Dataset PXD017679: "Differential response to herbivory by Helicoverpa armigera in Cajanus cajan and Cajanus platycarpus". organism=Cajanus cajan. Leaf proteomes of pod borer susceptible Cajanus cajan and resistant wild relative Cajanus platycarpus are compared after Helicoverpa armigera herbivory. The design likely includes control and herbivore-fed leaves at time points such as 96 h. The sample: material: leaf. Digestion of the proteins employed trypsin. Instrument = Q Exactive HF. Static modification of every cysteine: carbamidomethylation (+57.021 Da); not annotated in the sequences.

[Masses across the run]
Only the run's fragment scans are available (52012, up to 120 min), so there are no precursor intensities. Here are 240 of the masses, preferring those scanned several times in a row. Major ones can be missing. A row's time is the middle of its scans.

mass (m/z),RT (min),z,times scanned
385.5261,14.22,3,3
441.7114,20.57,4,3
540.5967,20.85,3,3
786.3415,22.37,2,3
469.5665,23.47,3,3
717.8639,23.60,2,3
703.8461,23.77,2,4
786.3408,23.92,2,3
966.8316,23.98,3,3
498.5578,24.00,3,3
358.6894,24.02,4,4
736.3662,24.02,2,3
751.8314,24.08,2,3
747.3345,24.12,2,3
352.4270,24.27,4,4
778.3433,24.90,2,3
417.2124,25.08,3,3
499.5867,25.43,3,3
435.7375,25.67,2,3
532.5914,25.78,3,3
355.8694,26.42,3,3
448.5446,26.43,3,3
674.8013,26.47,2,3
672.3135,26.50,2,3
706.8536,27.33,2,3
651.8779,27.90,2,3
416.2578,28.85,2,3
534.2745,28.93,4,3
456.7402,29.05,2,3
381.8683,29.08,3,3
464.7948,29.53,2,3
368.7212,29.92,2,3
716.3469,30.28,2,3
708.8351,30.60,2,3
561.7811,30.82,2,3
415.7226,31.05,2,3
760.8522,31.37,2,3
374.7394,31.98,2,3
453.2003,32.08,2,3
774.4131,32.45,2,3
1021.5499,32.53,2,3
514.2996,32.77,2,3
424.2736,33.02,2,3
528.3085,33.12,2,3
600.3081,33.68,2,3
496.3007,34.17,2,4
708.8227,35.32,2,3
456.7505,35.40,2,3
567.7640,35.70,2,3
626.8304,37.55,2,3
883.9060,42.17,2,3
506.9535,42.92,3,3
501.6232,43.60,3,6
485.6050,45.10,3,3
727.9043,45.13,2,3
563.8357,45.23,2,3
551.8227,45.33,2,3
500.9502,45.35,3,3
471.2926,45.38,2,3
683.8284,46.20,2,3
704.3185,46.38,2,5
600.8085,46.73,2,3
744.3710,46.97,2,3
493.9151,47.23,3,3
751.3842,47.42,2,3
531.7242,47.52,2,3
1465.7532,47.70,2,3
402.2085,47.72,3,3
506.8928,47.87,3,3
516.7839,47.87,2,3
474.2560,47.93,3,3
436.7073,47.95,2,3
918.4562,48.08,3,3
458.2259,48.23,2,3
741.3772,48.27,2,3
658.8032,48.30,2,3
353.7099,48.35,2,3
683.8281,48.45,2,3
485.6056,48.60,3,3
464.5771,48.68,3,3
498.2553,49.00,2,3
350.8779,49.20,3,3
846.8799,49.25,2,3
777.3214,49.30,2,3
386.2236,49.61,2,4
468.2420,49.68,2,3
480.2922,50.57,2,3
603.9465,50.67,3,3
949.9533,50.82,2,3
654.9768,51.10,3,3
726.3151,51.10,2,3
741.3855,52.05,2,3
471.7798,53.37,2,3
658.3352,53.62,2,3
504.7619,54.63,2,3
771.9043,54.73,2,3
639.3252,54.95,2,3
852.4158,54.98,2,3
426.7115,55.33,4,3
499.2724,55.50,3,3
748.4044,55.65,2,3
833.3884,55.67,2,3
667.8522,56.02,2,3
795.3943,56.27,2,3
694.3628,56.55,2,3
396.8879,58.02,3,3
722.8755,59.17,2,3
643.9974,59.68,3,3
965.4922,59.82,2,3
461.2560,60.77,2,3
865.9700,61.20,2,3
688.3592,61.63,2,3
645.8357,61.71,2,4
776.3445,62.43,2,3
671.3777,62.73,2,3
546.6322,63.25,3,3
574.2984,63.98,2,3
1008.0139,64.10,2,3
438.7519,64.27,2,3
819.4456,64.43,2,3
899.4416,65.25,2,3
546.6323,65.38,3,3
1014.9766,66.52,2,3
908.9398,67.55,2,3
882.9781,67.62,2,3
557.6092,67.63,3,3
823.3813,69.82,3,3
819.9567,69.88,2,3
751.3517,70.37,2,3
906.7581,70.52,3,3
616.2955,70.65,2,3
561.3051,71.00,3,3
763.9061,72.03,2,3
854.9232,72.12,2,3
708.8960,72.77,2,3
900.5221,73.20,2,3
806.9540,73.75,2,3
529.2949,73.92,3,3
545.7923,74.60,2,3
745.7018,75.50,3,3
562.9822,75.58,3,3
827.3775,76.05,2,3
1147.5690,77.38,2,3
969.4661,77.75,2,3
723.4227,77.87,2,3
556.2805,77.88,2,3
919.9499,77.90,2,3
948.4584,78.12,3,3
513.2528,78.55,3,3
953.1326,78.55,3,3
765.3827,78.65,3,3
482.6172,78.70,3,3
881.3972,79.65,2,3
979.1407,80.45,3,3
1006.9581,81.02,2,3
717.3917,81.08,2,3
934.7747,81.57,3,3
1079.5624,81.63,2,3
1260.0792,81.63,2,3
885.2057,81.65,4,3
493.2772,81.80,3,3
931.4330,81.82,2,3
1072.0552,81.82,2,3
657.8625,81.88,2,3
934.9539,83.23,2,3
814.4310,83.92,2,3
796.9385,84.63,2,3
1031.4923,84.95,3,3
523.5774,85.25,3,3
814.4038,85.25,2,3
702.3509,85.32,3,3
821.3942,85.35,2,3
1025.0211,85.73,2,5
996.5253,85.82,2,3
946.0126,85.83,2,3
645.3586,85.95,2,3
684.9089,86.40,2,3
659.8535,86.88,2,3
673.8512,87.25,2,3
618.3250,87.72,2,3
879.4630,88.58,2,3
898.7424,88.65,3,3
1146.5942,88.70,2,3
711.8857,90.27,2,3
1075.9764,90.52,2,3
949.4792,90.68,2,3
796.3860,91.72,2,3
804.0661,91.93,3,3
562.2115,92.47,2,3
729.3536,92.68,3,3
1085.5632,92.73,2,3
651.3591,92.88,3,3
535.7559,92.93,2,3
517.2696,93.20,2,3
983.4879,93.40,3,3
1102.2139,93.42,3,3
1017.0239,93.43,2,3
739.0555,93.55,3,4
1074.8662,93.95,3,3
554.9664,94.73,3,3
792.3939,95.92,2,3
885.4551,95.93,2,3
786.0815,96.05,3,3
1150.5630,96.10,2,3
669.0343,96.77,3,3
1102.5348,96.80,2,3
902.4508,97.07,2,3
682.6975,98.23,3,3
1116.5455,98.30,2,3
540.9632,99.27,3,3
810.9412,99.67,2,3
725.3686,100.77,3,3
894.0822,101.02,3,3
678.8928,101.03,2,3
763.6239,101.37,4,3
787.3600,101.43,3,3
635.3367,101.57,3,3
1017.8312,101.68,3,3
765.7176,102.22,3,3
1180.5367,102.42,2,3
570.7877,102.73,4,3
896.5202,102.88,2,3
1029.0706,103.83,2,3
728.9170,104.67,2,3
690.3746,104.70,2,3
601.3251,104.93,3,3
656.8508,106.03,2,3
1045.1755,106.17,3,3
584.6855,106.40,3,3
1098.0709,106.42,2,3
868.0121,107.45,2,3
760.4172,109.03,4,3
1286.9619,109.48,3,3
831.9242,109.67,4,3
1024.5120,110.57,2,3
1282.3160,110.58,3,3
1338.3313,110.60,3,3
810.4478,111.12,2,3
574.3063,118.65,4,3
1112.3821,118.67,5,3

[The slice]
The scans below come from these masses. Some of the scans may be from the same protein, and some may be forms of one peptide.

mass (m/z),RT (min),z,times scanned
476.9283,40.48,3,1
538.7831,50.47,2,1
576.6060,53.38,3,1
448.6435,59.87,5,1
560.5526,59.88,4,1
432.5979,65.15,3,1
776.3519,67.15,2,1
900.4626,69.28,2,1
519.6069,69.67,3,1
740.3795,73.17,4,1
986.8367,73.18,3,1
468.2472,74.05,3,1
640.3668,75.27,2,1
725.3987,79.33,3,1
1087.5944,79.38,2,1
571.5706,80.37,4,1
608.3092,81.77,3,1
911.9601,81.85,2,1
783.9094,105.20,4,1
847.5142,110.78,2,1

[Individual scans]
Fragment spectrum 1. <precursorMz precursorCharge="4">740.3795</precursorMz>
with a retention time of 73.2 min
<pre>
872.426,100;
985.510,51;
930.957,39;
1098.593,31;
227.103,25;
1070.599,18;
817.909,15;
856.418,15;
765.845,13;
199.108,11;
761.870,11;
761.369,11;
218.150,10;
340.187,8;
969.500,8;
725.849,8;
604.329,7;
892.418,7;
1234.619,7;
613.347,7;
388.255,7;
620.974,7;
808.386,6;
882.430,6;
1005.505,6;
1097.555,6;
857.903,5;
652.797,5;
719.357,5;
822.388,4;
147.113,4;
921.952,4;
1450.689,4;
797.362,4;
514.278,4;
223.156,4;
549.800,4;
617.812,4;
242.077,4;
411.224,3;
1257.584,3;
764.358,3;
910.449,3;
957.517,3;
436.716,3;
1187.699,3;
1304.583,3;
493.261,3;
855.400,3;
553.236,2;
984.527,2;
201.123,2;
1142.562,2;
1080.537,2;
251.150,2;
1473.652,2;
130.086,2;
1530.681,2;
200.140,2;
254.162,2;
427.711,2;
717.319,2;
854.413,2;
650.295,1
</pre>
Interpretation: RPPYVGSDILPEIASEHQIHDSEGIAK, high, 99%
Protein: Methionine aminopeptidase (KK1_002431, A0A151SMY1)
Matched peaks:
<pre>
872.426,100 (b8);
985.510,51 (b9);
930.957,39 (y17^2);
1098.593,31 (b10);
227.103,25 (int. PE);
1070.599,18 (a10);
817.909,15 (y15^2);
856.418,15 (y8);
765.845,13 (n/a);
199.108,11 (int. PE-CO);
761.870,11 (y14^2 13C);
761.369,11 (y14^2);
218.150,10 (y2);
340.187,8 (int. LPE);
969.500,8 (y9);
725.849,8 (y13^2);
604.329,7 (y6);
892.418,7 (n/a);
1234.619,7 (y11);
613.347,7 (b5);
388.255,7 (y4);
620.974,7 (y17^3);
808.386,6 (n/a);
882.430,6 (y16^2);
1005.505,6 (n/a);
1097.555,6 (y10);
857.903,5 (n/a);
652.797,5 (n/a);
719.357,5 (y7);
822.388,4 (n/a);
147.113,4 (y1);
921.952,4 (y17-H2O^2);
1450.689,4 (y13);
797.362,4 (n/a);
514.278,4 (b4);
223.156,4 (int. IH-CO);
549.800,4 (b10^2);
617.812,4 (y11^2);
242.077,4 (n/a);
411.224,3 (int. PEIA);
1257.584,3 (n/a);
764.358,3 (n/a);
910.449,3 (n/a);
957.517,3 (a9);
436.716,3 (b8^2);
1187.699,3 (n/a);
1304.583,3 (n/a);
493.261,3 (b9^2);
855.400,3 (b8-NH3);
553.236,2 (n/a);
984.527,2 (n/a);
201.123,2 (y2-NH3);
1142.562,2 (n/a);
1080.537,2 (y10-NH3);
251.150,2 (int. IH);
1473.652,2 (n/a);
130.086,2 (y1-NH3);
1530.681,2 (n/a);
200.140,2 (y2-H2O);
254.162,2 (b2);
427.711,2 (b8-H2O^2);
717.319,2 (n/a);
854.413,2 (b8-H2O);
650.295,1 (n/a)
</pre>

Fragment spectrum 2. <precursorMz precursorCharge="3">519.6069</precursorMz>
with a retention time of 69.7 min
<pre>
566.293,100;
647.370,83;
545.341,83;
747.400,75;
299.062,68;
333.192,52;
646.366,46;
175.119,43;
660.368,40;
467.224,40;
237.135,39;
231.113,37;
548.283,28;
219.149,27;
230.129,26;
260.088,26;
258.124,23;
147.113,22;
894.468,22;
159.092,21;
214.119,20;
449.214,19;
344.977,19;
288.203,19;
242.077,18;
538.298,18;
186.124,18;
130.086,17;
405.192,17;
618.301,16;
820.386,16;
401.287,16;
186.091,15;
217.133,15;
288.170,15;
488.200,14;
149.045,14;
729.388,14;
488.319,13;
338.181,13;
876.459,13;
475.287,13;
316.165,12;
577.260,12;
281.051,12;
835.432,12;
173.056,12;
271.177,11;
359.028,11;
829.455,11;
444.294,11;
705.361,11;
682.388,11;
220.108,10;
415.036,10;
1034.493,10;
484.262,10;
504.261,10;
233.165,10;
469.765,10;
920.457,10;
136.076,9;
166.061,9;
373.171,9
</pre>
Interpretation: VHTEVPFSDGSILR, high, 99%
Protein: glutamine--tRNA ligase (KK1_007857, A0A151U750)
Matched peaks:
<pre>
566.293,100 (b5);
647.370,83 (n/a);
545.341,83 (y5);
747.400,75 (y7);
299.062,68 (n/a);
333.192,52 (n/a);
646.366,46 (n/a);
175.119,43 (y1);
660.368,40 (y6);
467.224,40 (b4);
237.135,39 (b2);
231.113,37 (n/a);
548.283,28 (b5-H2O);
219.149,27 (n/a);
230.129,26 (n/a);
260.088,26 (int. SDG);
258.124,23 (n/a);
147.113,22 (n/a);
894.468,22 (y8);
159.092,21 (n/a);
214.119,20 (n/a);
449.214,19 (b4-H2O);
344.977,19 (n/a);
288.203,19 (y2);
242.077,18 (int. SDG-H2O);
538.298,18 (a5);
186.124,18 (n/a);
130.086,17 (n/a);
405.192,17 (n/a);
618.301,16 (n/a);
820.386,16 (n/a);
401.287,16 (y3);
186.091,15 (n/a);
217.133,15 (n/a);
288.170,15 (n/a);
488.200,14 (n/a);
149.045,14 (n/a);
729.388,14 (y7-H2O);
488.319,13 (y4);
338.181,13 (b3);
876.459,13 (y8-H2O);
475.287,13 (n/a);
316.165,12 (n/a);
577.260,12 (n/a);
281.051,12 (n/a);
835.432,12 (n/a);
173.056,12 (n/a);
271.177,11 (y2-NH3);
359.028,11 (n/a);
829.455,11 (n/a);
444.294,11 (n/a);
705.361,11 (n/a);
682.388,11 (n/a);
220.108,10 (n/a);
415.036,10 (n/a);
1034.493,10 (n/a);
484.262,10 (n/a);
504.261,10 (n/a);
233.165,10 (n/a);
469.765,10 (n/a);
920.457,10 (n/a);
136.076,9 (n/a);
166.061,9 (n/a);
373.171,9 (int. DGSI)
</pre>

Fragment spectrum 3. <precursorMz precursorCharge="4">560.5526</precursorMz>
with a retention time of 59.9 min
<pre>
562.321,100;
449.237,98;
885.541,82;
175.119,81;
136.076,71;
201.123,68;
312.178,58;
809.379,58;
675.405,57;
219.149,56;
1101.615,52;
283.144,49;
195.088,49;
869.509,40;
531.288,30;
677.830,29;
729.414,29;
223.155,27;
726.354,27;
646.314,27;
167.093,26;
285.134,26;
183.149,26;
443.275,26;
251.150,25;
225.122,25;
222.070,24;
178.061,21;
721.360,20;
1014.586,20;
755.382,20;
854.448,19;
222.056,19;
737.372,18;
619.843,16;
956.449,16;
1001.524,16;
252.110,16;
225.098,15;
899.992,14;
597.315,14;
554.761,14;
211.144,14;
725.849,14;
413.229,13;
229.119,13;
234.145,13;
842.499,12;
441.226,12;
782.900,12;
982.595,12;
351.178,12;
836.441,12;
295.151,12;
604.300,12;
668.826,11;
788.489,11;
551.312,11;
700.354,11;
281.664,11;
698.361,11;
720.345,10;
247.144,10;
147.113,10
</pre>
Interpretation: FVGHGVGTVFHSEPIIIHHR, high, 99%
Protein: Methionine aminopeptidase (KK1_002431, A0A151SMY1)
Matched peaks:
<pre>
562.321,100 (y4);
449.237,98 (y3);
885.541,82 (y7);
175.119,81 (y1);
136.076,71 (n/a);
201.123,68 (int. TV);
312.178,58 (y2);
809.379,58 (n/a);
675.405,57 (y5);
219.149,56 (a2);
1101.615,52 (y9);
283.144,49 (n/a);
195.088,49 (int. GH);
869.509,40 (n/a);
531.288,30 (n/a);
677.830,29 (b13^2);
729.414,29 (n/a);
223.155,27 (int. IH-CO);
726.354,27 (b14^2);
646.314,27 (n/a);
167.093,26 (int. GH-CO);
285.134,26 (int. FH);
183.149,26 (int. PI-CO);
443.275,26 (y7^2);
251.150,25 (int. IH);
225.122,25 (y3^2);
222.070,24 (n/a);
178.061,21 (n/a);
721.360,20 (n/a);
1014.586,20 (y8);
755.382,20 (b8);
854.448,19 (b9);
222.056,19 (n/a);
737.372,18 (b8-H2O);
619.843,16 (y10^2);
956.449,16 (n/a);
1001.524,16 (b10);
252.110,16 (int. GHG);
225.098,15 (int. HS);
899.992,14 (y16^2);
597.315,14 (b6);
554.761,14 (n/a);
211.144,14 (int. PI);
725.849,14 (n/a);
413.229,13 (a4);
229.119,13 (n/a);
234.145,13 (n/a);
842.499,12 (n/a);
441.226,12 (b4);
782.900,12 (b15^2);
982.595,12 (n/a);
351.178,12 (int. VGHG);
836.441,12 (b9-H2O);
295.151,12 (y2-NH3);
604.300,12 (b12-H2O^2);
668.826,11 (b13-H2O^2);
788.489,11 (y6);
551.312,11 (y9^2);
700.354,11 (n/a);
281.664,11 (y4^2);
698.361,11 (n/a);
720.345,10 (n/a);
247.144,10 (b2);
147.113,10 (n/a)
</pre>

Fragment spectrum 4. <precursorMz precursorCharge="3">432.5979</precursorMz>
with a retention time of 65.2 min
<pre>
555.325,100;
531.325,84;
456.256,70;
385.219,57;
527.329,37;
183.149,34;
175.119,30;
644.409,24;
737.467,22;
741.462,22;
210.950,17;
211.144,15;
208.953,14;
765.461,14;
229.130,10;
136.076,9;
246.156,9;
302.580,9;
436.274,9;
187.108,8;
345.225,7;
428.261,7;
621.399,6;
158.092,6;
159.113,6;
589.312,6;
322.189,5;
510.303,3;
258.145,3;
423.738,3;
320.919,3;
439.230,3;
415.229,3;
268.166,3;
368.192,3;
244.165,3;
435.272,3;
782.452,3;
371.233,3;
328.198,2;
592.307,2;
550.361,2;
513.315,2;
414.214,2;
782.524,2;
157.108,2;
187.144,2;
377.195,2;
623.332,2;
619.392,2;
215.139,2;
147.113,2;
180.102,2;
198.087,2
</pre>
Interpretation: RLDAVPIVSVAR, high, 99%
Protein: Gibberellin receptor GID1L3 (KK1_036307, A0A151RIL5)
Matched peaks:
<pre>
555.325,100 (b5);
531.325,84 (y5);
456.256,70 (b4);
385.219,57 (b3);
527.329,37 (a5);
183.149,34 (int. PI-CO);
175.119,30 (y1);
644.409,24 (y6);
737.467,22 (a7);
741.462,22 (y7);
210.950,17 (n/a);
211.144,15 (int. PI);
208.953,14 (n/a);
765.461,14 (b7);
229.130,10 (y2-NH3);
136.076,9 (n/a);
246.156,9 (y2);
302.580,9 (n/a);
436.274,9 (n/a);
187.108,8 (int. VS);
345.225,7 (y3);
428.261,7 (a4);
621.399,6 (n/a);
158.092,6 (y1-NH3);
159.113,6 (int. VS-CO);
589.312,6 (n/a);
322.189,5 (n/a);
510.303,3 (n/a);
258.145,3 (int. SVA);
423.738,3 (n/a);
320.919,3 (n/a);
439.230,3 (b4-NH3);
415.229,3 (y4-NH3);
268.166,3 (int. AVP);
368.192,3 (b3-NH3);
244.165,3 (n/a);
435.272,3 (n/a);
782.452,3 (n/a);
371.233,3 (y7^2);
328.198,2 (y3-NH3);
592.307,2 (n/a);
550.361,2 (n/a);
513.315,2 (y5-H2O);
414.214,2 (n/a);
782.524,2 (n/a);
157.108,2 (y1-H2O);
187.144,2 (n/a);
377.195,2 (n/a);
623.332,2 (n/a);
619.392,2 (n/a);
215.139,2 (n/a);
147.113,2 (n/a);
180.102,2 (n/a);
198.087,2 (n/a)
</pre>

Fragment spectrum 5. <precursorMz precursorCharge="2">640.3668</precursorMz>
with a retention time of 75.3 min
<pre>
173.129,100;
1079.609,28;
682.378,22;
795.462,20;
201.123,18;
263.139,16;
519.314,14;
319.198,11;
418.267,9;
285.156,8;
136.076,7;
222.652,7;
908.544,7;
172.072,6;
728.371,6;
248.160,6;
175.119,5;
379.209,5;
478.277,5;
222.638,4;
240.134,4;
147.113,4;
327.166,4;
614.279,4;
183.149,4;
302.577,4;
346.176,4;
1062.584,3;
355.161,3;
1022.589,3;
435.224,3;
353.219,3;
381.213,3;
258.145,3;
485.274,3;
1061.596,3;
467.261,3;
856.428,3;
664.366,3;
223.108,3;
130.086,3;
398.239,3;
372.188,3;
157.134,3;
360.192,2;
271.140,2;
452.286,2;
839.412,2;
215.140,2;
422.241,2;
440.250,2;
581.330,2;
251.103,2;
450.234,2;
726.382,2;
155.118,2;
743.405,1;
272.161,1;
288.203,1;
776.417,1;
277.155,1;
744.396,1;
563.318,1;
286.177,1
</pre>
Interpretation: TVGNLLYTVATK, high, 99%
Protein: glutamine--tRNA ligase (KK1_007857, A0A151U750)
Matched peaks:
<pre>
173.129,100 (a2);
1079.609,28 (y10);
682.378,22 (y6);
795.462,20 (y7);
201.123,18 (b2);
263.139,16 (n/a);
519.314,14 (y5);
319.198,11 (y3);
418.267,9 (y4);
285.156,8 (int. GNL);
136.076,7 (imm Y);
222.652,7 (n/a);
908.544,7 (y8);
172.072,6 (int. GN);
728.371,6 (n/a);
248.160,6 (y2);
175.119,5 (n/a);
379.209,5 (n/a);
478.277,5 (n/a);
222.638,4 (n/a);
240.134,4 (b3-H2O);
147.113,4 (y1);
327.166,4 (n/a);
614.279,4 (n/a);
183.149,4 (n/a);
302.577,4 (n/a);
346.176,4 (n/a);
1062.584,3 (y10-NH3);
355.161,3 (b4-NH3);
1022.589,3 (y9);
435.224,3 (int. YTVA);
353.219,3 (n/a);
381.213,3 (n/a);
258.145,3 (b3);
485.274,3 (b5);
1061.596,3 (y10-H2O);
467.261,3 (b5-H2O);
856.428,3 (n/a);
664.366,3 (y6-H2O);
223.108,3 (n/a);
130.086,3 (y1-NH3);
398.239,3 (int. GNLL);
372.188,3 (b4);
157.134,3 (n/a);
360.192,2 (n/a);
271.140,2 (int. VGN);
452.286,2 (n/a);
839.412,2 (n/a);
215.140,2 (n/a);
422.241,2 (n/a);
440.250,2 (n/a);
581.330,2 (b6-NH3);
251.103,2 (n/a);
450.234,2 (n/a);
726.382,2 (n/a);
155.118,2 (n/a);
743.405,1 (b7-H2O);
272.161,1 (int. TVA);
288.203,1 (n/a);
776.417,1 (n/a);
277.155,1 (int. LY);
744.396,1 (b7-NH3);
563.318,1 (n/a);
286.177,1 (n/a)
</pre>

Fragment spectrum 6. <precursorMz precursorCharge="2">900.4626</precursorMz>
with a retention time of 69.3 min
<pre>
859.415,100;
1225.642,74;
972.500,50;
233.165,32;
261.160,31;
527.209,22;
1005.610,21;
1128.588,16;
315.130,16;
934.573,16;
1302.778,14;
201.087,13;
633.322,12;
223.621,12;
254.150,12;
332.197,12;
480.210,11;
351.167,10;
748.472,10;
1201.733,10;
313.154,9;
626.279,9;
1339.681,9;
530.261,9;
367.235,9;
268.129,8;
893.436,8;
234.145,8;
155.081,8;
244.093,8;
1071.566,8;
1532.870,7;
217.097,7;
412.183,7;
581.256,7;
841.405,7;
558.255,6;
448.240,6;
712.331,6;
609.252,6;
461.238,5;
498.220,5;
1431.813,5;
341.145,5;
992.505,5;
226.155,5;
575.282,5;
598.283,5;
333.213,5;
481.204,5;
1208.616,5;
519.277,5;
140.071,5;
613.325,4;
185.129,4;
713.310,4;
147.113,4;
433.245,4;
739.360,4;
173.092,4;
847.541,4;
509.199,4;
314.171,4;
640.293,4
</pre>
Interpretation: FLAENPGVLPENADVSK, high, 99%
Protein: Gibberellin receptor GID1L3 (KK1_036307, A0A151RIL5)
Matched peaks:
<pre>
859.415,100 (y8);
1225.642,74 (y12);
972.500,50 (y9);
233.165,32 (a2);
261.160,31 (b2);
527.209,22 (int. PENAD);
1005.610,21 (n/a);
1128.588,16 (y11);
315.130,16 (int. AEN);
934.573,16 (n/a);
1302.778,14 (n/a);
201.087,13 (int. AE);
633.322,12 (y6);
223.621,12 (n/a);
254.150,12 (int. PGV);
332.197,12 (b3);
480.210,11 (n/a);
351.167,10 (n/a);
748.472,10 (n/a);
1201.733,10 (n/a);
313.154,9 (n/a);
626.279,9 (int. PENADV);
1339.681,9 (y13);
530.261,9 (n/a);
367.235,9 (int. PGVL);
268.129,8 (n/a);
893.436,8 (n/a);
234.145,8 (y2);
155.081,8 (int. PG);
244.093,8 (int. EN);
1071.566,8 (y10);
1532.870,7 (n/a);
217.097,7 (n/a);
412.183,7 (int. AENP);
581.256,7 (n/a);
841.405,7 (y8-H2O);
558.255,6 (b5-NH3);
448.240,6 (y4);
712.331,6 (b7-NH3);
609.252,6 (n/a);
461.238,5 (b4);
498.220,5 (n/a);
1431.813,5 (n/a);
341.145,5 (int. ENP);
992.505,5 (n/a);
226.155,5 (n/a);
575.282,5 (b5);
598.283,5 (n/a);
333.213,5 (y3);
481.204,5 (n/a);
1208.616,5 (y12-NH3);
519.277,5 (y5);
140.071,5 (n/a);
613.325,4 (y12^2);
185.129,4 (int. LA);
713.310,4 (n/a);
147.113,4 (y1);
433.245,4 (a4);
739.360,4 (n/a);
173.092,4 (int. AE-CO);
847.541,4 (n/a);
509.199,4 (n/a);
314.171,4 (int. LAE);
640.293,4 (n/a)
</pre>

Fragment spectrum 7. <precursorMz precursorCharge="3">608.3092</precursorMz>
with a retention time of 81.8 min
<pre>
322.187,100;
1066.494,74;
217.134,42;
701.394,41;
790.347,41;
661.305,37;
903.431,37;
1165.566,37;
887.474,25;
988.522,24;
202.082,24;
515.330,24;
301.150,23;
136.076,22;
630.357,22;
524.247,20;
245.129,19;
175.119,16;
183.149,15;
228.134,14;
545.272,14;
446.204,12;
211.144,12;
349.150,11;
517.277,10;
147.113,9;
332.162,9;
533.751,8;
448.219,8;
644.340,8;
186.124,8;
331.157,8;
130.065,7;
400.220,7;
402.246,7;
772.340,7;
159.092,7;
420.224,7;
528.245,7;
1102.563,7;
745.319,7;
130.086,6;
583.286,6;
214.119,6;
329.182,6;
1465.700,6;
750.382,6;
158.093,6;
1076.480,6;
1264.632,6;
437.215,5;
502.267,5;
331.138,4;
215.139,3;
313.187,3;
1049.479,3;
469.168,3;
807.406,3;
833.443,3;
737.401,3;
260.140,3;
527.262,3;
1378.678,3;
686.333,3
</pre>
Interpretation: IPFSNVVYIEHSDFR, high, 99%
Protein: glutamine--tRNA ligase (KK1_007857, A0A151U750)
Matched peaks:
<pre>
322.187,100 (y2);
1066.494,74 (y8);
217.134,42 (int. PF-CO);
701.394,41 (n/a);
790.347,41 (y6);
661.305,37 (y5);
903.431,37 (y7);
1165.566,37 (y9);
887.474,25 (n/a);
988.522,24 (n/a);
202.082,24 (int. SN);
515.330,24 (n/a);
301.150,23 (int. SNV);
136.076,22 (imm Y);
630.357,22 (n/a);
524.247,20 (y4);
245.129,19 (int. PF);
175.119,16 (y1);
183.149,15 (a2);
228.134,14 (n/a);
545.272,14 (int. PFSNV);
446.204,12 (int. PFSN);
211.144,12 (b2);
349.150,11 (int. FSN);
517.277,10 (n/a);
147.113,9 (n/a);
332.162,9 (int. PFS);
533.751,8 (y8^2);
448.219,8 (int. FSNV);
644.340,8 (int. PFSNVV);
186.124,8 (int. NV-CO);
331.157,8 (y5^2);
130.065,7 (n/a);
400.220,7 (int. SNVV);
402.246,7 (n/a);
772.340,7 (y6-H2O);
159.092,7 (n/a);
420.224,7 (n/a);
528.245,7 (n/a);
1102.563,7 (n/a);
745.319,7 (n/a);
130.086,6 (n/a);
583.286,6 (y9^2);
214.119,6 (int. NV);
329.182,6 (n/a);
1465.700,6 (y12);
750.382,6 (n/a);
158.093,6 (y1-NH3);
1076.480,6 (n/a);
1264.632,6 (y10);
437.215,5 (y3);
502.267,5 (n/a);
331.138,4 (int. FSN-H2O);
215.139,3 (n/a);
313.187,3 (int. NVV);
1049.479,3 (n/a);
469.168,3 (int. EHSD);
807.406,3 (n/a);
833.443,3 (n/a);
737.401,3 (n/a);
260.140,3 (n/a);
527.262,3 (n/a);
1378.678,3 (y11);
686.333,3 (n/a)
</pre>

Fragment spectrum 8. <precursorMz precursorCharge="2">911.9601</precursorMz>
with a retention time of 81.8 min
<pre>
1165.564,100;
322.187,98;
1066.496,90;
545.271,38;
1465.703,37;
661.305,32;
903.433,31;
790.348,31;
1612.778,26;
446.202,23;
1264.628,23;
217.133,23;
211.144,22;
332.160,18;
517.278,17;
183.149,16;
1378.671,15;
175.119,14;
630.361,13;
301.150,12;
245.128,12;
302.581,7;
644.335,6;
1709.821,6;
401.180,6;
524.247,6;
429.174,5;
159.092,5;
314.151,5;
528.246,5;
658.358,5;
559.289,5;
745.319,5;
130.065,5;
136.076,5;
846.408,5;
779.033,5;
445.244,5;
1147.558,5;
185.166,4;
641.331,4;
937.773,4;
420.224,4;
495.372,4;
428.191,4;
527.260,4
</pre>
The same neutral mass as scan 7, in a different charge state and at about the same time. The peaks in common include that scan's y5, y6, y7, y8, y9, y10, y11 and y12.
Interpretation: IPFSNVVYIEHSDFR, high, 99%
Protein: glutamine--tRNA ligase (KK1_007857, A0A151U750)
Matched peaks:
<pre>
1165.564,100 (y9);
322.187,98 (y2);
1066.496,90 (y8);
545.271,38 (int. PFSNV);
1465.703,37 (y12);
661.305,32 (y5);
903.433,31 (y7);
790.348,31 (y6);
1612.778,26 (y13);
446.202,23 (int. PFSN);
1264.628,23 (y10);
217.133,23 (int. PF-CO);
211.144,22 (b2);
332.160,18 (int. PFS);
517.278,17 (n/a);
183.149,16 (a2);
1378.671,15 (y11);
175.119,14 (y1);
630.361,13 (a6);
301.150,12 (int. SNV);
245.128,12 (int. PF);
302.581,7 (n/a);
644.335,6 (n/a);
1709.821,6 (y14);
401.180,6 (n/a);
524.247,6 (y4);
429.174,5 (n/a);
159.092,5 (n/a);
314.151,5 (int. PFS-H2O);
528.246,5 (n/a);
658.358,5 (b6);
559.289,5 (b5);
745.319,5 (n/a);
130.065,5 (n/a);
136.076,5 (imm Y);
846.408,5 (y14-H2O^2);
779.033,5 (n/a);
445.244,5 (b4);
1147.558,5 (y9-H2O);
185.166,4 (n/a);
641.331,4 (b6-NH3);
937.773,4 (n/a);
420.224,4 (n/a);
495.372,4 (n/a);
428.191,4 (n/a);
527.260,4 (n/a)
</pre>

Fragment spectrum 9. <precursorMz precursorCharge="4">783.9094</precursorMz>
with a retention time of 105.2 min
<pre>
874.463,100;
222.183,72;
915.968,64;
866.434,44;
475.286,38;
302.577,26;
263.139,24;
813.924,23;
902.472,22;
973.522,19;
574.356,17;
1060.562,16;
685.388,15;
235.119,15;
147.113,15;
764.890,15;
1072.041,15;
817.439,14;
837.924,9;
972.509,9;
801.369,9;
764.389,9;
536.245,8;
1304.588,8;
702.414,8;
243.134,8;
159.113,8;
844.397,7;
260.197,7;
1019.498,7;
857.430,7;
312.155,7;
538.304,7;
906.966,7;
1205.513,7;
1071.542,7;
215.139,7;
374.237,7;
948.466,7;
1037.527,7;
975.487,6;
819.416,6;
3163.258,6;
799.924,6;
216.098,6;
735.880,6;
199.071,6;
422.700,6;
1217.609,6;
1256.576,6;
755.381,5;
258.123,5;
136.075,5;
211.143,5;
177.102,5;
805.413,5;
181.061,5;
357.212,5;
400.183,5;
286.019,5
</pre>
Interpretation: GFPHTNFPIALGHEGVGVIESVGDQVTNLK, high, 99%
Protein: Alcohol dehydrogenase-like 2 (KK1_021752, A0A151TM42)
Matched peaks:
<pre>
874.463,100 (y8);
222.183,72 (n/a);
915.968,64 (b18^2);
866.434,44 (b17^2);
475.286,38 (y4);
302.577,26 (n/a);
263.139,24 (n/a);
813.924,23 (n/a);
902.472,22 (n/a);
973.522,19 (y9);
574.356,17 (y5);
1060.562,16 (y10);
685.388,15 (y6-NH3);
235.119,15 (int. PH);
147.113,15 (y1);
764.890,15 (n/a);
1072.041,15 (b21-NH3^2);
817.439,14 (y7);
837.924,9 (b16^2);
972.509,9 (b19^2);
801.369,9 (b7);
764.389,9 (n/a);
536.245,8 (n/a);
1304.588,8 (n/a);
702.414,8 (y6);
243.134,8 (int. IE);
159.113,8 (n/a);
844.397,7 (n/a);
260.197,7 (y2);
1019.498,7 (n/a);
857.430,7 (y8-NH3);
312.155,7 (n/a);
538.304,7 (n/a);
906.966,7 (b18-H2O^2);
1205.513,7 (n/a);
1071.542,7 (b21-H2O^2);
215.139,7 (int. IE-CO);
374.237,7 (y3);
948.466,7 (n/a);
1037.527,7 (n/a);
975.487,6 (n/a);
819.416,6 (n/a);
3163.258,6 (n/a);
799.924,6 (n/a);
216.098,6 (int. TN);
735.880,6 (n/a);
199.071,6 (n/a);
422.700,6 (n/a);
1217.609,6 (n/a);
1256.576,6 (n/a);
755.381,5 (n/a);
258.123,5 (n/a);
136.075,5 (n/a);
211.143,5 (int. PI);
177.102,5 (a2);
805.413,5 (n/a);
181.061,5 (n/a);
357.212,5 (y3-NH3);
400.183,5 (int. VGDQ);
286.019,5 (n/a)
</pre>

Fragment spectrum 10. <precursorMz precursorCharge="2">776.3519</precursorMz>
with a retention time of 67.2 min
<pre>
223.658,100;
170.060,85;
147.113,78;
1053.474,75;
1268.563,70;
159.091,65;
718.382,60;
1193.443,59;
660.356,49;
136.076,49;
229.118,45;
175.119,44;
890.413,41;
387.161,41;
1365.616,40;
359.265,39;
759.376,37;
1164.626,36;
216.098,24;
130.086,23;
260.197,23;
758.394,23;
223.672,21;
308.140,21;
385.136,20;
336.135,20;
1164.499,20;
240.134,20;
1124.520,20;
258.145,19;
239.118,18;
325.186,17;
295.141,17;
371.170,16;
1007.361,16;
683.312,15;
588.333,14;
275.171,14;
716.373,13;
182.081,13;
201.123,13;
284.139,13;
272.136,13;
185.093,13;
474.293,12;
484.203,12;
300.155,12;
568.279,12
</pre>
Interpretation: WPSQYDDGEDVLK, high, 99%
Protein: Gibberellin receptor GID1L3 (KK1_036307, A0A151RIL5)
Matched peaks:
<pre>
223.658,100 (n/a);
170.060,85 (n/a);
147.113,78 (y1);
1053.474,75 (y9);
1268.563,70 (y11);
159.091,65 (imm W);
718.382,60 (n/a);
1193.443,59 (b10);
660.356,49 (y6);
136.076,49 (imm Y);
229.118,45 (n/a);
175.119,44 (n/a);
890.413,41 (y8);
387.161,41 (n/a);
1365.616,40 (y12);
359.265,39 (y3);
759.376,37 (n/a);
1164.626,36 (n/a);
216.098,24 (int. SQ);
130.086,23 (y1-NH3);
260.197,23 (y2);
758.394,23 (n/a);
223.672,21 (n/a);
308.140,21 (n/a);
385.136,20 (n/a);
336.135,20 (n/a);
1164.499,20 (y10-NH3);
240.134,20 (n/a);
1124.520,20 (n/a);
258.145,19 (n/a);
239.118,18 (n/a);
325.186,17 (n/a);
295.141,17 (n/a);
371.170,16 (b3);
1007.361,16 (n/a);
683.312,15 (y12^2);
588.333,14 (n/a);
275.171,14 (n/a);
716.373,13 (n/a);
182.081,13 (n/a);
201.123,13 (n/a);
284.139,13 (b2);
272.136,13 (n/a);
185.093,13 (int. PS);
474.293,12 (y4);
484.203,12 (n/a);
300.155,12 (n/a);
568.279,12 (n/a)
</pre>

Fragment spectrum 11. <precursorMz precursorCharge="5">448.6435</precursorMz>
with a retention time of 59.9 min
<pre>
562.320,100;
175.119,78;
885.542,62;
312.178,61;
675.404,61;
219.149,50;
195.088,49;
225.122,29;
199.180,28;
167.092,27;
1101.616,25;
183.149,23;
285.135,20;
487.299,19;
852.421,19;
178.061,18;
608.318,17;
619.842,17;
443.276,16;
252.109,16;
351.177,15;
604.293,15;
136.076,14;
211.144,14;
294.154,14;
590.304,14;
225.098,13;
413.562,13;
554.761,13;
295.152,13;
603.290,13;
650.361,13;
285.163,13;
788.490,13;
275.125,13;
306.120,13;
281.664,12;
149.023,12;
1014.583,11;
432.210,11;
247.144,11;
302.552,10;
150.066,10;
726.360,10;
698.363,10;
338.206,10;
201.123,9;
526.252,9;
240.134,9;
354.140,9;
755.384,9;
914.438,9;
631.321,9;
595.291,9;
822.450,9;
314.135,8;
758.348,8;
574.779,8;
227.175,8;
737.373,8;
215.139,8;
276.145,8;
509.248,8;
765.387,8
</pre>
Same neutral mass as scan 3, at another charge and at about the same time. The peaks in common include that scan's y4^2, y5, y6, y7, y7^2, y8, y9 and y10^2.
Interpretation: FVGHGVGTVFHSEPIIIHHR, high, 99%
Protein: Methionine aminopeptidase (KK1_002431, A0A151SMY1)
Matched peaks:
<pre>
562.320,100 (y4);
175.119,78 (y1);
885.542,62 (y7);
312.178,61 (y2);
675.404,61 (y5);
219.149,50 (a2);
195.088,49 (int. GH);
225.122,29 (y3^2);
199.180,28 (int. II-CO);
167.092,27 (int. GH-CO);
1101.616,25 (y9);
183.149,23 (int. PI-CO);
285.135,20 (int. FH);
487.299,19 (n/a);
852.421,19 (n/a);
178.061,18 (n/a);
608.318,17 (n/a);
619.842,17 (y10^2);
443.276,16 (y7^2);
252.109,16 (int. GHG);
351.177,15 (int. VGHG);
604.293,15 (n/a);
136.076,14 (n/a);
211.144,14 (int. PI);
294.154,14 (int. VGH);
590.304,14 (n/a);
225.098,13 (int. HS);
413.562,13 (y10^3);
554.761,13 (n/a);
295.152,13 (y2-NH3);
603.290,13 (n/a);
650.361,13 (n/a);
285.163,13 (n/a);
788.490,13 (y6);
275.125,13 (int. HH);
306.120,13 (n/a);
281.664,12 (y4^2);
149.023,12 (n/a);
1014.583,11 (y8);
432.210,11 (y3-NH3);
247.144,11 (b2);
302.552,10 (n/a);
150.066,10 (n/a);
726.360,10 (b14^2);
698.363,10 (n/a);
338.206,10 (y5^2);
201.123,9 (int. TV);
526.252,9 (n/a);
240.134,9 (n/a);
354.140,9 (int. HSE);
755.384,9 (b8);
914.438,9 (n/a);
631.321,9 (n/a);
595.291,9 (n/a);
822.450,9 (n/a);
314.135,8 (int. SEP);
758.348,8 (n/a);
574.779,8 (n/a);
227.175,8 (int. II);
737.373,8 (b8-H2O);
215.139,8 (n/a);
276.145,8 (n/a);
509.248,8 (n/a);
765.387,8 (n/a)
</pre>

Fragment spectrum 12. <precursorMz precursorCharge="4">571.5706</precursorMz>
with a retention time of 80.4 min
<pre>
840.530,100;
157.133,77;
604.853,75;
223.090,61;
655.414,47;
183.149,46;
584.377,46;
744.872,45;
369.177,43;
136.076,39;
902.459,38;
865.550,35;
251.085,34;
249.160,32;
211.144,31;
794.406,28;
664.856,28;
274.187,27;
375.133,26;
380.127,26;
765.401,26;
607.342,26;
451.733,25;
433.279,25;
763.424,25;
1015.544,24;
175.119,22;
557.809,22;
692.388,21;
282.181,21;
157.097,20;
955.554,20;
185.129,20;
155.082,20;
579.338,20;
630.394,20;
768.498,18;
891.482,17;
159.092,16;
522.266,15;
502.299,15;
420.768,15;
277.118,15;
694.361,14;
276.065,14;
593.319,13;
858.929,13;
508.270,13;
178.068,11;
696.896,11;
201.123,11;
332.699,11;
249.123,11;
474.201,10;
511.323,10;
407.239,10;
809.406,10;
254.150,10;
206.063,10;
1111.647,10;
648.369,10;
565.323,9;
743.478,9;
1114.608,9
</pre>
Interpretation: GVLHWVAQPSPGVDPLKVEVR, high, 99%
Protein: glutamine--tRNA ligase (KK1_007857, A0A151U750)
Matched peaks:
<pre>
840.530,100 (y7);
157.133,77 (n/a);
604.853,75 (y11^2);
223.090,61 (n/a);
655.414,47 (n/a);
183.149,46 (n/a);
584.377,46 (n/a);
744.872,45 (n/a);
369.177,43 (int. PGVD);
136.076,39 (n/a);
902.459,38 (n/a);
865.550,35 (n/a);
251.085,34 (n/a);
249.160,32 (n/a);
211.144,31 (n/a);
794.406,28 (n/a);
664.856,28 (b13^2);
274.187,27 (y2);
375.133,26 (n/a);
380.127,26 (n/a);
765.401,26 (n/a);
607.342,26 (n/a);
451.733,25 (n/a);
433.279,25 (n/a);
763.424,25 (b7);
1015.544,24 (n/a);
175.119,22 (y1);
557.809,22 (n/a);
692.388,21 (b6);
282.181,21 (n/a);
157.097,20 (b2);
955.554,20 (y8);
185.129,20 (n/a);
155.082,20 (n/a);
579.338,20 (n/a);
630.394,20 (y5);
768.498,18 (n/a);
891.482,17 (b8);
159.092,16 (imm W);
522.266,15 (n/a);
502.299,15 (y4);
420.768,15 (y7^2);
277.118,15 (n/a);
694.361,14 (n/a);
276.065,14 (n/a);
593.319,13 (b5);
858.929,13 (n/a);
508.270,13 (n/a);
178.068,11 (n/a);
696.896,11 (y13^2);
201.123,11 (n/a);
332.699,11 (n/a);
249.123,11 (n/a);
474.201,10 (n/a);
511.323,10 (n/a);
407.239,10 (b4);
809.406,10 (n/a);
254.150,10 (int. PGV);
206.063,10 (n/a);
1111.647,10 (y10);
648.369,10 (y12^2);
565.323,9 (a5);
743.478,9 (y6);
1114.608,9 (n/a)
</pre>
Likely interfering peptide: LYPLAPIINK (2+, m/z 571.35): 584.377 is y5; 655.414 is y6; 768.498 is y7; 865.550 is y8

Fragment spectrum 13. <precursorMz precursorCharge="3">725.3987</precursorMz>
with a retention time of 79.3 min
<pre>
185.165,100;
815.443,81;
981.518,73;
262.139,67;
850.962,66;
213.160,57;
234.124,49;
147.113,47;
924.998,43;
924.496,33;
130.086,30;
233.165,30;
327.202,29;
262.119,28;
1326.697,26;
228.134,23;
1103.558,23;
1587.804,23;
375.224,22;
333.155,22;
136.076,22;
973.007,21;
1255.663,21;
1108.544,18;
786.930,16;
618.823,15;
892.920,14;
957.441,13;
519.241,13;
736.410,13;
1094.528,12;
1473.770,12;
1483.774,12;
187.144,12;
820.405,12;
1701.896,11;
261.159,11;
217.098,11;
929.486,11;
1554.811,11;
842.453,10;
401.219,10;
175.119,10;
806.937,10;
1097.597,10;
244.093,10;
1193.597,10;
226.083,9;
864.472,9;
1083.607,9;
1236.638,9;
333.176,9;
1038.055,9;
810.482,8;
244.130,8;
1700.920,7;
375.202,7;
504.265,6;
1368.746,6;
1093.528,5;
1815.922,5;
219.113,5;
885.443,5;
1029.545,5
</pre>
Interpretation: VLNFAGTLVRPSVTTNEIDK, high, 99%
Protein: Methionine aminopeptidase (KK1_002431, A0A151SMY1)
Matched peaks:
<pre>
185.165,100 (a2);
815.443,81 (y15^2);
981.518,73 (y18^2);
262.139,67 (y2);
850.962,66 (y16^2);
213.160,57 (b2);
234.124,49 (int. NF-CO);
147.113,47 (y1);
924.998,43 (y17^2 13C);
924.496,33 (y17^2);
130.086,30 (y1-NH3);
233.165,30 (n/a);
327.202,29 (b3);
262.119,28 (int. NF);
1326.697,26 (n/a);
228.134,23 (int. LN);
1103.558,23 (y10);
1587.804,23 (n/a);
375.224,22 (y3);
333.155,22 (int. NFA);
136.076,22 (n/a);
973.007,21 (y18-NH3^2);
1255.663,21 (n/a);
1108.544,18 (n/a);
786.930,16 (y14^2);
618.823,15 (n/a);
892.920,14 (n/a);
957.441,13 (n/a);
519.241,13 (n/a);
736.410,13 (y13^2);
1094.528,12 (n/a);
1473.770,12 (n/a);
1483.774,12 (n/a);
187.144,12 (n/a);
820.405,12 (y7);
1701.896,11 (n/a);
261.159,11 (n/a);
217.098,11 (n/a);
929.486,11 (n/a);
1554.811,11 (n/a);
842.453,10 (y16-NH3^2);
401.219,10 (n/a);
175.119,10 (n/a);
806.937,10 (y15-NH3^2);
1097.597,10 (n/a);
244.093,10 (int. NE);
1193.597,10 (n/a);
226.083,9 (int. NE-H2O);
864.472,9 (n/a);
1083.607,9 (n/a);
1236.638,9 (n/a);
333.176,9 (n/a);
1038.055,9 (y19^2);
810.482,8 (n/a);
244.130,8 (y2-H2O);
1700.920,7 (y16);
375.202,7 (int. LNF);
504.265,6 (y4);
1368.746,6 (n/a);
1093.528,5 (n/a);
1815.922,5 (n/a);
219.113,5 (int. FA);
885.443,5 (n/a);
1029.545,5 (y19-NH3^2)
</pre>

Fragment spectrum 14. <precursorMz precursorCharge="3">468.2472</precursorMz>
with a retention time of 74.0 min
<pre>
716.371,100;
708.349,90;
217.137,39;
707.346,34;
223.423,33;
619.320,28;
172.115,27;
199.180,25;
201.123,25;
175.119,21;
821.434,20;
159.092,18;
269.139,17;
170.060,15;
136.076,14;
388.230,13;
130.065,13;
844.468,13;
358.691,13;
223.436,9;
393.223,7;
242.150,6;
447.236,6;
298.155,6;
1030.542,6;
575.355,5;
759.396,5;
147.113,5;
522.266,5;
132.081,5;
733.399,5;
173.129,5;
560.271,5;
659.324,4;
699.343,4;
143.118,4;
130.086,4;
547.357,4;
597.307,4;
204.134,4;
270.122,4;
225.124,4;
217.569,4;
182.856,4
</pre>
Interpretation: MLQWKPPEFAR, high, 99%
Protein: Fructokinase-2 (KK1_024057, A0A151TKZ1)
Matched peaks:
<pre>
716.371,100 (y6);
708.349,90 (n/a);
217.137,39 (a2);
707.346,34 (n/a);
223.423,33 (n/a);
619.320,28 (y5);
172.115,27 (n/a);
199.180,25 (n/a);
201.123,25 (n/a);
175.119,21 (y1);
821.434,20 (n/a);
159.092,18 (imm W);
269.139,17 (n/a);
170.060,15 (n/a);
136.076,14 (n/a);
388.230,13 (n/a);
130.065,13 (n/a);
844.468,13 (y7);
358.691,13 (y6^2);
223.436,9 (n/a);
393.223,7 (y3);
242.150,6 (n/a);
447.236,6 (n/a);
298.155,6 (n/a);
1030.542,6 (y8);
575.355,5 (n/a);
759.396,5 (n/a);
147.113,5 (n/a);
522.266,5 (y4);
132.081,5 (n/a);
733.399,5 (n/a);
173.129,5 (n/a);
560.271,5 (n/a);
659.324,4 (n/a);
699.343,4 (y6-NH3);
143.118,4 (n/a);
130.086,4 (n/a);
547.357,4 (n/a);
597.307,4 (n/a);
204.134,4 (n/a);
270.122,4 (n/a);
225.124,4 (n/a);
217.569,4 (n/a);
182.856,4 (n/a)
</pre>

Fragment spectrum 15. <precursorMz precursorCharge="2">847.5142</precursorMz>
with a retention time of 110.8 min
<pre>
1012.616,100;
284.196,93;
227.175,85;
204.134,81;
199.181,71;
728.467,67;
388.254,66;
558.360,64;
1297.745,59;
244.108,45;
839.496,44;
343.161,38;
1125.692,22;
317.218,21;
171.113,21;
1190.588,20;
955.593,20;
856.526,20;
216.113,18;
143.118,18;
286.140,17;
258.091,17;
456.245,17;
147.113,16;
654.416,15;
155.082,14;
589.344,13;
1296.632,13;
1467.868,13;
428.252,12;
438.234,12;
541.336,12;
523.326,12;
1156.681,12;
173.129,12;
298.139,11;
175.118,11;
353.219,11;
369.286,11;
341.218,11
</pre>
Interpretation: none found

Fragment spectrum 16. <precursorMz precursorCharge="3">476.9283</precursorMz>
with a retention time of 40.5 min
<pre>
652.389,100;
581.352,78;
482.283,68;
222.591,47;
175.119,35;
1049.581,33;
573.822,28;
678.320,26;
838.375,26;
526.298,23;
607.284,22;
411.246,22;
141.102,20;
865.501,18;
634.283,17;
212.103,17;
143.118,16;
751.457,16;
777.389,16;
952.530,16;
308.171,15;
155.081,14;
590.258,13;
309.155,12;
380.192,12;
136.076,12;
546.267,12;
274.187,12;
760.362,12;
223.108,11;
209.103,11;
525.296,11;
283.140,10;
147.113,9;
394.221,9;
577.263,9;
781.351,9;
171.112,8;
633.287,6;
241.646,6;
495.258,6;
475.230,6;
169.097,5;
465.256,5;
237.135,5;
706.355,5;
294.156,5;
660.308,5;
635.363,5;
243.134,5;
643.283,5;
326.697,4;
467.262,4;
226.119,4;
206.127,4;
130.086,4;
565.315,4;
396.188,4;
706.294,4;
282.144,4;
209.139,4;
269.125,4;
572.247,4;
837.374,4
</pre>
Interpretation: APGGPPSNVAVAHVR, fairly high, 95%
Protein: Fructokinase-2 (KK1_024057, A0A151TKZ1)
Matched peaks:
<pre>
652.389,100 (y6);
581.352,78 (y5);
482.283,68 (y4);
222.591,47 (n/a);
175.119,35 (y1);
1049.581,33 (y10);
573.822,28 (y11^2);
678.320,26 (b8);
838.375,26 (n/a);
526.298,23 (n/a);
607.284,22 (n/a);
411.246,22 (y3);
141.102,20 (a2);
865.501,18 (y8);
634.283,17 (n/a);
212.103,17 (int. PGG);
143.118,16 (int. VA-CO);
751.457,16 (y7);
777.389,16 (b9);
952.530,16 (y9);
308.171,15 (int. VAH);
155.081,14 (int. PG);
590.258,13 (n/a);
309.155,12 (int. PGGP);
380.192,12 (b5);
136.076,12 (n/a);
546.267,12 (b7-H2O);
274.187,12 (y2);
760.362,12 (b9-NH3);
223.108,11 (n/a);
209.103,11 (int. AH);
525.296,11 (y10^2);
283.140,10 (b4);
147.113,9 (n/a);
394.221,9 (y3-NH3);
577.263,9 (n/a);
781.351,9 (n/a);
171.112,8 (int. VA);
633.287,6 (n/a);
241.646,6 (y4^2);
495.258,6 (int. PPSNV);
475.230,6 (n/a);
169.097,5 (b2);
465.256,5 (y4-NH3);
237.135,5 (int. HV);
706.355,5 (n/a);
294.156,5 (n/a);
660.308,5 (b8-H2O);
635.363,5 (y6-NH3);
243.134,5 (n/a);
643.283,5 (n/a);
326.697,4 (y6^2);
467.262,4 (n/a);
226.119,4 (b3);
206.127,4 (y3^2);
130.086,4 (n/a);
565.315,4 (n/a);
396.188,4 (int. PPSN);
706.294,4 (n/a);
282.144,4 (int. PPS);
209.139,4 (int. HV-CO);
269.125,4 (n/a);
572.247,4 (n/a);
837.374,4 (n/a)
</pre>

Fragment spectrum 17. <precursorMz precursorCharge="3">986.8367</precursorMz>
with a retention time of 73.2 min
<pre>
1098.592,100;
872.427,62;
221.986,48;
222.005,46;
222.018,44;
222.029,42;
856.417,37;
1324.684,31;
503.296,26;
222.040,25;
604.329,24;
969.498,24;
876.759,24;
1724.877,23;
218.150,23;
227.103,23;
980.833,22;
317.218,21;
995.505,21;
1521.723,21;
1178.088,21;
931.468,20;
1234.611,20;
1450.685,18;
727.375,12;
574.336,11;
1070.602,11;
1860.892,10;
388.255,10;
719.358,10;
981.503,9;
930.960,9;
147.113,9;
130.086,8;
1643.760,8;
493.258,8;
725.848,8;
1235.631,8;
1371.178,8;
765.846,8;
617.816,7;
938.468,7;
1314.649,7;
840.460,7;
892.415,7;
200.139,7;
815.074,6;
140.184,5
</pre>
Same neutral mass as scan 1, at another charge and at about the same time. The peaks in common include that scan's y7, y8, y9, y11, y11^2, y13, y13^2 and y17^2.
Interpretation: RPPYVGSDILPEIASEHQIHDSEGIAK, high, 99%
Protein: Methionine aminopeptidase (KK1_002431, A0A151SMY1)
Matched peaks:
<pre>
1098.592,100 (b10);
872.427,62 (b8);
221.986,48 (n/a);
222.005,46 (n/a);
222.018,44 (n/a);
222.029,42 (n/a);
856.417,37 (y8);
1324.684,31 (b12);
503.296,26 (n/a);
222.040,25 (n/a);
604.329,24 (y6);
969.498,24 (y9);
876.759,24 (n/a);
1724.877,23 (b16);
218.150,23 (y2);
227.103,23 (int. PE);
980.833,22 (parent-H2O^3);
317.218,21 (n/a);
995.505,21 (b18^2);
1521.723,21 (y14);
1178.088,21 (b21^2);
931.468,20 (b17^2);
1234.611,20 (y11);
1450.685,18 (y13);
727.375,12 (n/a);
574.336,11 (n/a);
1070.602,11 (a10);
1860.892,10 (y17);
388.255,10 (y4);
719.358,10 (y7);
981.503,9 (n/a);
930.960,9 (y17^2);
147.113,9 (y1);
130.086,8 (y1-NH3);
1643.760,8 (n/a);
493.258,8 (b9^2);
725.848,8 (y13^2);
1235.631,8 (n/a);
1371.178,8 (b25^2);
765.846,8 (n/a);
617.816,7 (y11^2);
938.468,7 (n/a);
1314.649,7 (b24^2);
840.460,7 (n/a);
892.415,7 (n/a);
200.139,7 (y2-H2O);
815.074,6 (n/a);
140.184,5 (n/a)
</pre>

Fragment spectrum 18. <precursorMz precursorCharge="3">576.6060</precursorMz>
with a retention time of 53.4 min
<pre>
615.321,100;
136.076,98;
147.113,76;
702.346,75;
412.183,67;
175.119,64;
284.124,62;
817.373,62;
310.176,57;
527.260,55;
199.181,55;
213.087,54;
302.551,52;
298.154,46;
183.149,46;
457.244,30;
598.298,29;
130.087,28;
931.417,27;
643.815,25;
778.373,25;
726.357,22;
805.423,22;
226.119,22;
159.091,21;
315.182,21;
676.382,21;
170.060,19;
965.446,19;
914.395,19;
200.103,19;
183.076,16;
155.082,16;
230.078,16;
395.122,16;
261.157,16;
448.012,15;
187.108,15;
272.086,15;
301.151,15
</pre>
Interpretation: KWPDAQANDSSAFYK, high, 99%
Protein: glutamine--tRNA ligase (KK1_007857, A0A151U750)
Matched peaks:
<pre>
615.321,100 (n/a);
136.076,98 (imm Y);
147.113,76 (y1);
702.346,75 (y6);
412.183,67 (int. PDAQ);
175.119,64 (n/a);
284.124,62 (int. PDA);
817.373,62 (y7);
310.176,57 (y2);
527.260,55 (b4);
199.181,55 (n/a);
213.087,54 (int. PD);
302.551,52 (n/a);
298.154,46 (b2-NH3);
183.149,46 (n/a);
457.244,30 (y3);
598.298,29 (b5);
130.087,28 (y1-NH3);
931.417,27 (y8);
643.815,25 (n/a);
778.373,25 (n/a);
726.357,22 (b6);
805.423,22 (n/a);
226.119,22 (n/a);
159.091,21 (imm W);
315.182,21 (b2);
676.382,21 (n/a);
170.060,19 (n/a);
965.446,19 (n/a);
914.395,19 (y8-NH3);
200.103,19 (int. AQ);
183.076,16 (n/a);
155.082,16 (n/a);
230.078,16 (int. ND);
395.122,16 (n/a);
261.157,16 (n/a);
448.012,15 (n/a);
187.108,15 (n/a);
272.086,15 (n/a);
301.151,15 (n/a)
</pre>

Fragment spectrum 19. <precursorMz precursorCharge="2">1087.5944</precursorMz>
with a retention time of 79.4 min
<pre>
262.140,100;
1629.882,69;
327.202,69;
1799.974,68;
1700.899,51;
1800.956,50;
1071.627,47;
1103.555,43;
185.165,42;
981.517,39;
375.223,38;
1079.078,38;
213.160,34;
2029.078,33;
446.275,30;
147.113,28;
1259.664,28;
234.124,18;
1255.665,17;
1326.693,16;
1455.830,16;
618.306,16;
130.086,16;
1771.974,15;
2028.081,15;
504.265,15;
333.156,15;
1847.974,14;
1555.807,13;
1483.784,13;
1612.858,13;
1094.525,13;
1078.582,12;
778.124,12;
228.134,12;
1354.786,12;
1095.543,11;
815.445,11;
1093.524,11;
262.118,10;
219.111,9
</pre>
Same neutral mass as scan 13, in a different charge state and at about the same time. Shared peaks include that scan's y1, y2, y3, y4, y10, y15^2, y16 and y18^2.
Interpretation: VLNFAGTLVRPSVTTNEIDK, high, 99%
Protein: Methionine aminopeptidase (KK1_002431, A0A151SMY1)
Matched peaks:
<pre>
262.140,100 (y2);
1629.882,69 (y15);
327.202,69 (b3);
1799.974,68 (b17);
1700.899,51 (y16);
1800.956,50 (n/a);
1071.627,47 (b10);
1103.555,43 (y10);
185.165,42 (a2);
981.517,39 (y18^2);
375.223,38 (y3);
1079.078,38 (parent-NH3^2);
213.160,34 (b2);
2029.078,33 (b19 13C);
446.275,30 (n/a);
147.113,28 (y1);
1259.664,28 (y11);
234.124,18 (int. NF-CO);
1255.665,17 (n/a);
1326.693,16 (n/a);
1455.830,16 (b14);
618.306,16 (y5);
130.086,16 (y1-NH3);
1771.974,15 (a17);
2028.081,15 (b19);
504.265,15 (y4);
333.156,15 (int. NFA);
1847.974,14 (y17);
1555.807,13 (n/a);
1483.784,13 (n/a);
1612.858,13 (y15-NH3);
1094.525,13 (n/a);
1078.582,12 (parent-H2O^2);
778.124,12 (n/a);
228.134,12 (int. LN);
1354.786,12 (b13);
1095.543,11 (n/a);
815.445,11 (y15^2);
1093.524,11 (n/a);
262.118,10 (int. NF);
219.111,9 (int. FA)
</pre>

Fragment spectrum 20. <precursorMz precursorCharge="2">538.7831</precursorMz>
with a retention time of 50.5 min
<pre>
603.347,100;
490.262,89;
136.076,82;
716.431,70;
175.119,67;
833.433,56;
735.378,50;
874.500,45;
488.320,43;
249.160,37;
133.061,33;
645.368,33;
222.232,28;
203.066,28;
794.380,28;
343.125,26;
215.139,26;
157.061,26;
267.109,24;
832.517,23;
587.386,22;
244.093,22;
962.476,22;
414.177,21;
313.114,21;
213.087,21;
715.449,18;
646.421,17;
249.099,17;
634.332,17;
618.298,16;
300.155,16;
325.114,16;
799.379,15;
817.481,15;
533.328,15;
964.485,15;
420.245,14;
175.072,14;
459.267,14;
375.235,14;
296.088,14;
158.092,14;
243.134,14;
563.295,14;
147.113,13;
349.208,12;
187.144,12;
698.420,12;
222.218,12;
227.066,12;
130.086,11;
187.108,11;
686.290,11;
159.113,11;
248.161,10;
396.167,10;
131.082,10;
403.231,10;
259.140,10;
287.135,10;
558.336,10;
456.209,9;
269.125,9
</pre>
Interpretation: SDGTLISVER, high, 99%
Protein: glutamine--tRNA ligase (KK1_007857, A0A151U750)
Matched peaks:
<pre>
603.347,100 (y5);
490.262,89 (y4);
136.076,82 (n/a);
716.431,70 (y6);
175.119,67 (y1);
833.433,56 (n/a);
735.378,50 (n/a);
874.500,45 (y8);
488.320,43 (n/a);
249.160,37 (n/a);
133.061,33 (n/a);
645.368,33 (n/a);
222.232,28 (n/a);
203.066,28 (b2);
794.380,28 (n/a);
343.125,26 (b4-H2O);
215.139,26 (n/a);
157.061,26 (n/a);
267.109,24 (n/a);
832.517,23 (n/a);
587.386,22 (n/a);
244.093,22 (n/a);
962.476,22 (n/a);
414.177,21 (n/a);
313.114,21 (n/a);
213.087,21 (n/a);
715.449,18 (n/a);
646.421,17 (n/a);
249.099,17 (n/a);
634.332,17 (n/a);
618.298,16 (n/a);
300.155,16 (n/a);
325.114,16 (n/a);
799.379,15 (n/a);
817.481,15 (y7);
533.328,15 (n/a);
964.485,15 (n/a);
420.245,14 (n/a);
175.072,14 (a2);
459.267,14 (n/a);
375.235,14 (n/a);
296.088,14 (n/a);
158.092,14 (y1-NH3);
243.134,14 (n/a);
563.295,14 (n/a);
147.113,13 (n/a);
349.208,12 (n/a);
187.144,12 (n/a);
698.420,12 (y6-H2O);
222.218,12 (n/a);
227.066,12 (n/a);
130.086,11 (n/a);
187.108,11 (n/a);
686.290,11 (n/a);
159.113,11 (n/a);
248.161,10 (n/a);
396.167,10 (n/a);
131.082,10 (n/a);
403.231,10 (y3);
259.140,10 (n/a);
287.135,10 (y2-NH3);
558.336,10 (n/a);
456.209,9 (b5-H2O);
269.125,9 (n/a)
</pre>
Likely interfering peptide: DQSVLLATTK (2+, m/z 538.30): 147.113 is y1; 244.093 is b2; 248.161 is y2; 349.208 is y3; 420.245 is y4; 533.328 is y5; 832.517 is y8

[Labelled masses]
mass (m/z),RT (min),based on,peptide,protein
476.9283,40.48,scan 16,APGGPPSNVAVAHVR,Fructokinase-2 (A0A151TKZ1)
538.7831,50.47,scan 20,SDGTLISVER,glutamine--tRNA ligase (A0A151U750)
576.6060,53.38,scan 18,KWPDAQANDSSAFYK,glutamine--tRNA ligase (A0A151U750)
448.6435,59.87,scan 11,FVGHGVGTVFHSEPIIIHHR,Methionine aminopeptidase (A0A151SMY1)
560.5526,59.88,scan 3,FVGHGVGTVFHSEPIIIHHR,Methionine aminopeptidase (A0A151SMY1)
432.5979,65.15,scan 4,RLDAVPIVSVAR,Gibberellin receptor GID1L3 (A0A151RIL5)
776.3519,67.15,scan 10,WPSQYDDGEDVLK,Gibberellin receptor GID1L3 (A0A151RIL5)
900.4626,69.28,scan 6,FLAENPGVLPENADVSK,Gibberellin receptor GID1L3 (A0A151RIL5)
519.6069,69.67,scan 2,VHTEVPFSDGSILR,glutamine--tRNA ligase (A0A151U750)
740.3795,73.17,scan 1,RPPYVGSDILPEIASEHQIHDSEGIAK,Methionine aminopeptidase (A0A151SMY1)
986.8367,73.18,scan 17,RPPYVGSDILPEIASEHQIHDSEGIAK,Methionine aminopeptidase (A0A151SMY1)
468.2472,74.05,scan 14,MLQWKPPEFAR,Fructokinase-2 (A0A151TKZ1)
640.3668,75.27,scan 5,TVGNLLYTVATK,glutamine--tRNA ligase (A0A151U750)
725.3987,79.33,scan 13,VLNFAGTLVRPSVTTNEIDK,Methionine aminopeptidase (A0A151SMY1)
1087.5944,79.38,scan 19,VLNFAGTLVRPSVTTNEIDK,Methionine aminopeptidase (A0A151SMY1)
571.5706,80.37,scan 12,GVLHWVAQPSPGVDPLKVEVR,glutamine--tRNA ligase (A0A151U750)
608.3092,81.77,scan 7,IPFSNVVYIEHSDFR,glutamine--tRNA ligase (A0A151U750)
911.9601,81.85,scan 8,IPFSNVVYIEHSDFR,glutamine--tRNA ligase (A0A151U750)
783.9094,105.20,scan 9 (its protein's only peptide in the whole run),GFPHTNFPIALGHEGVGVIESVGDQVTNLK,Alcohol dehydrogenase-like 2 (A0A151TM42) (rests on one peptide)
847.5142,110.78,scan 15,not assigned,-

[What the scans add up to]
- Scans 1, 3, 11, 13, 17 and 19: 3 peptides of Methionine aminopeptidase (KK1_002431, A0A151SMY1). These scans cover residues 71-97, 108-127 and 250-269 of its 332 residues.
- Scans 2, 5, 7, 8, 12, 18 and 20: 6 peptides of glutamine--tRNA ligase (KK1_007857, A0A151U750). These scans cover residues 56-67, 239-252, 556-565, 607-636 and 691-711 of its 794 residues.
- Scans 4, 6 and 10: 3 peptides of Gibberellin receptor GID1L3 (KK1_036307, A0A151RIL5). These scans cover residues 134-163 and 214-225 of its 330 residues.
- Scans 14 and 16: 2 peptides of Fructokinase-2 (KK1_024057, A0A151TKZ1). These scans cover residues 123-148 of its 460 residues.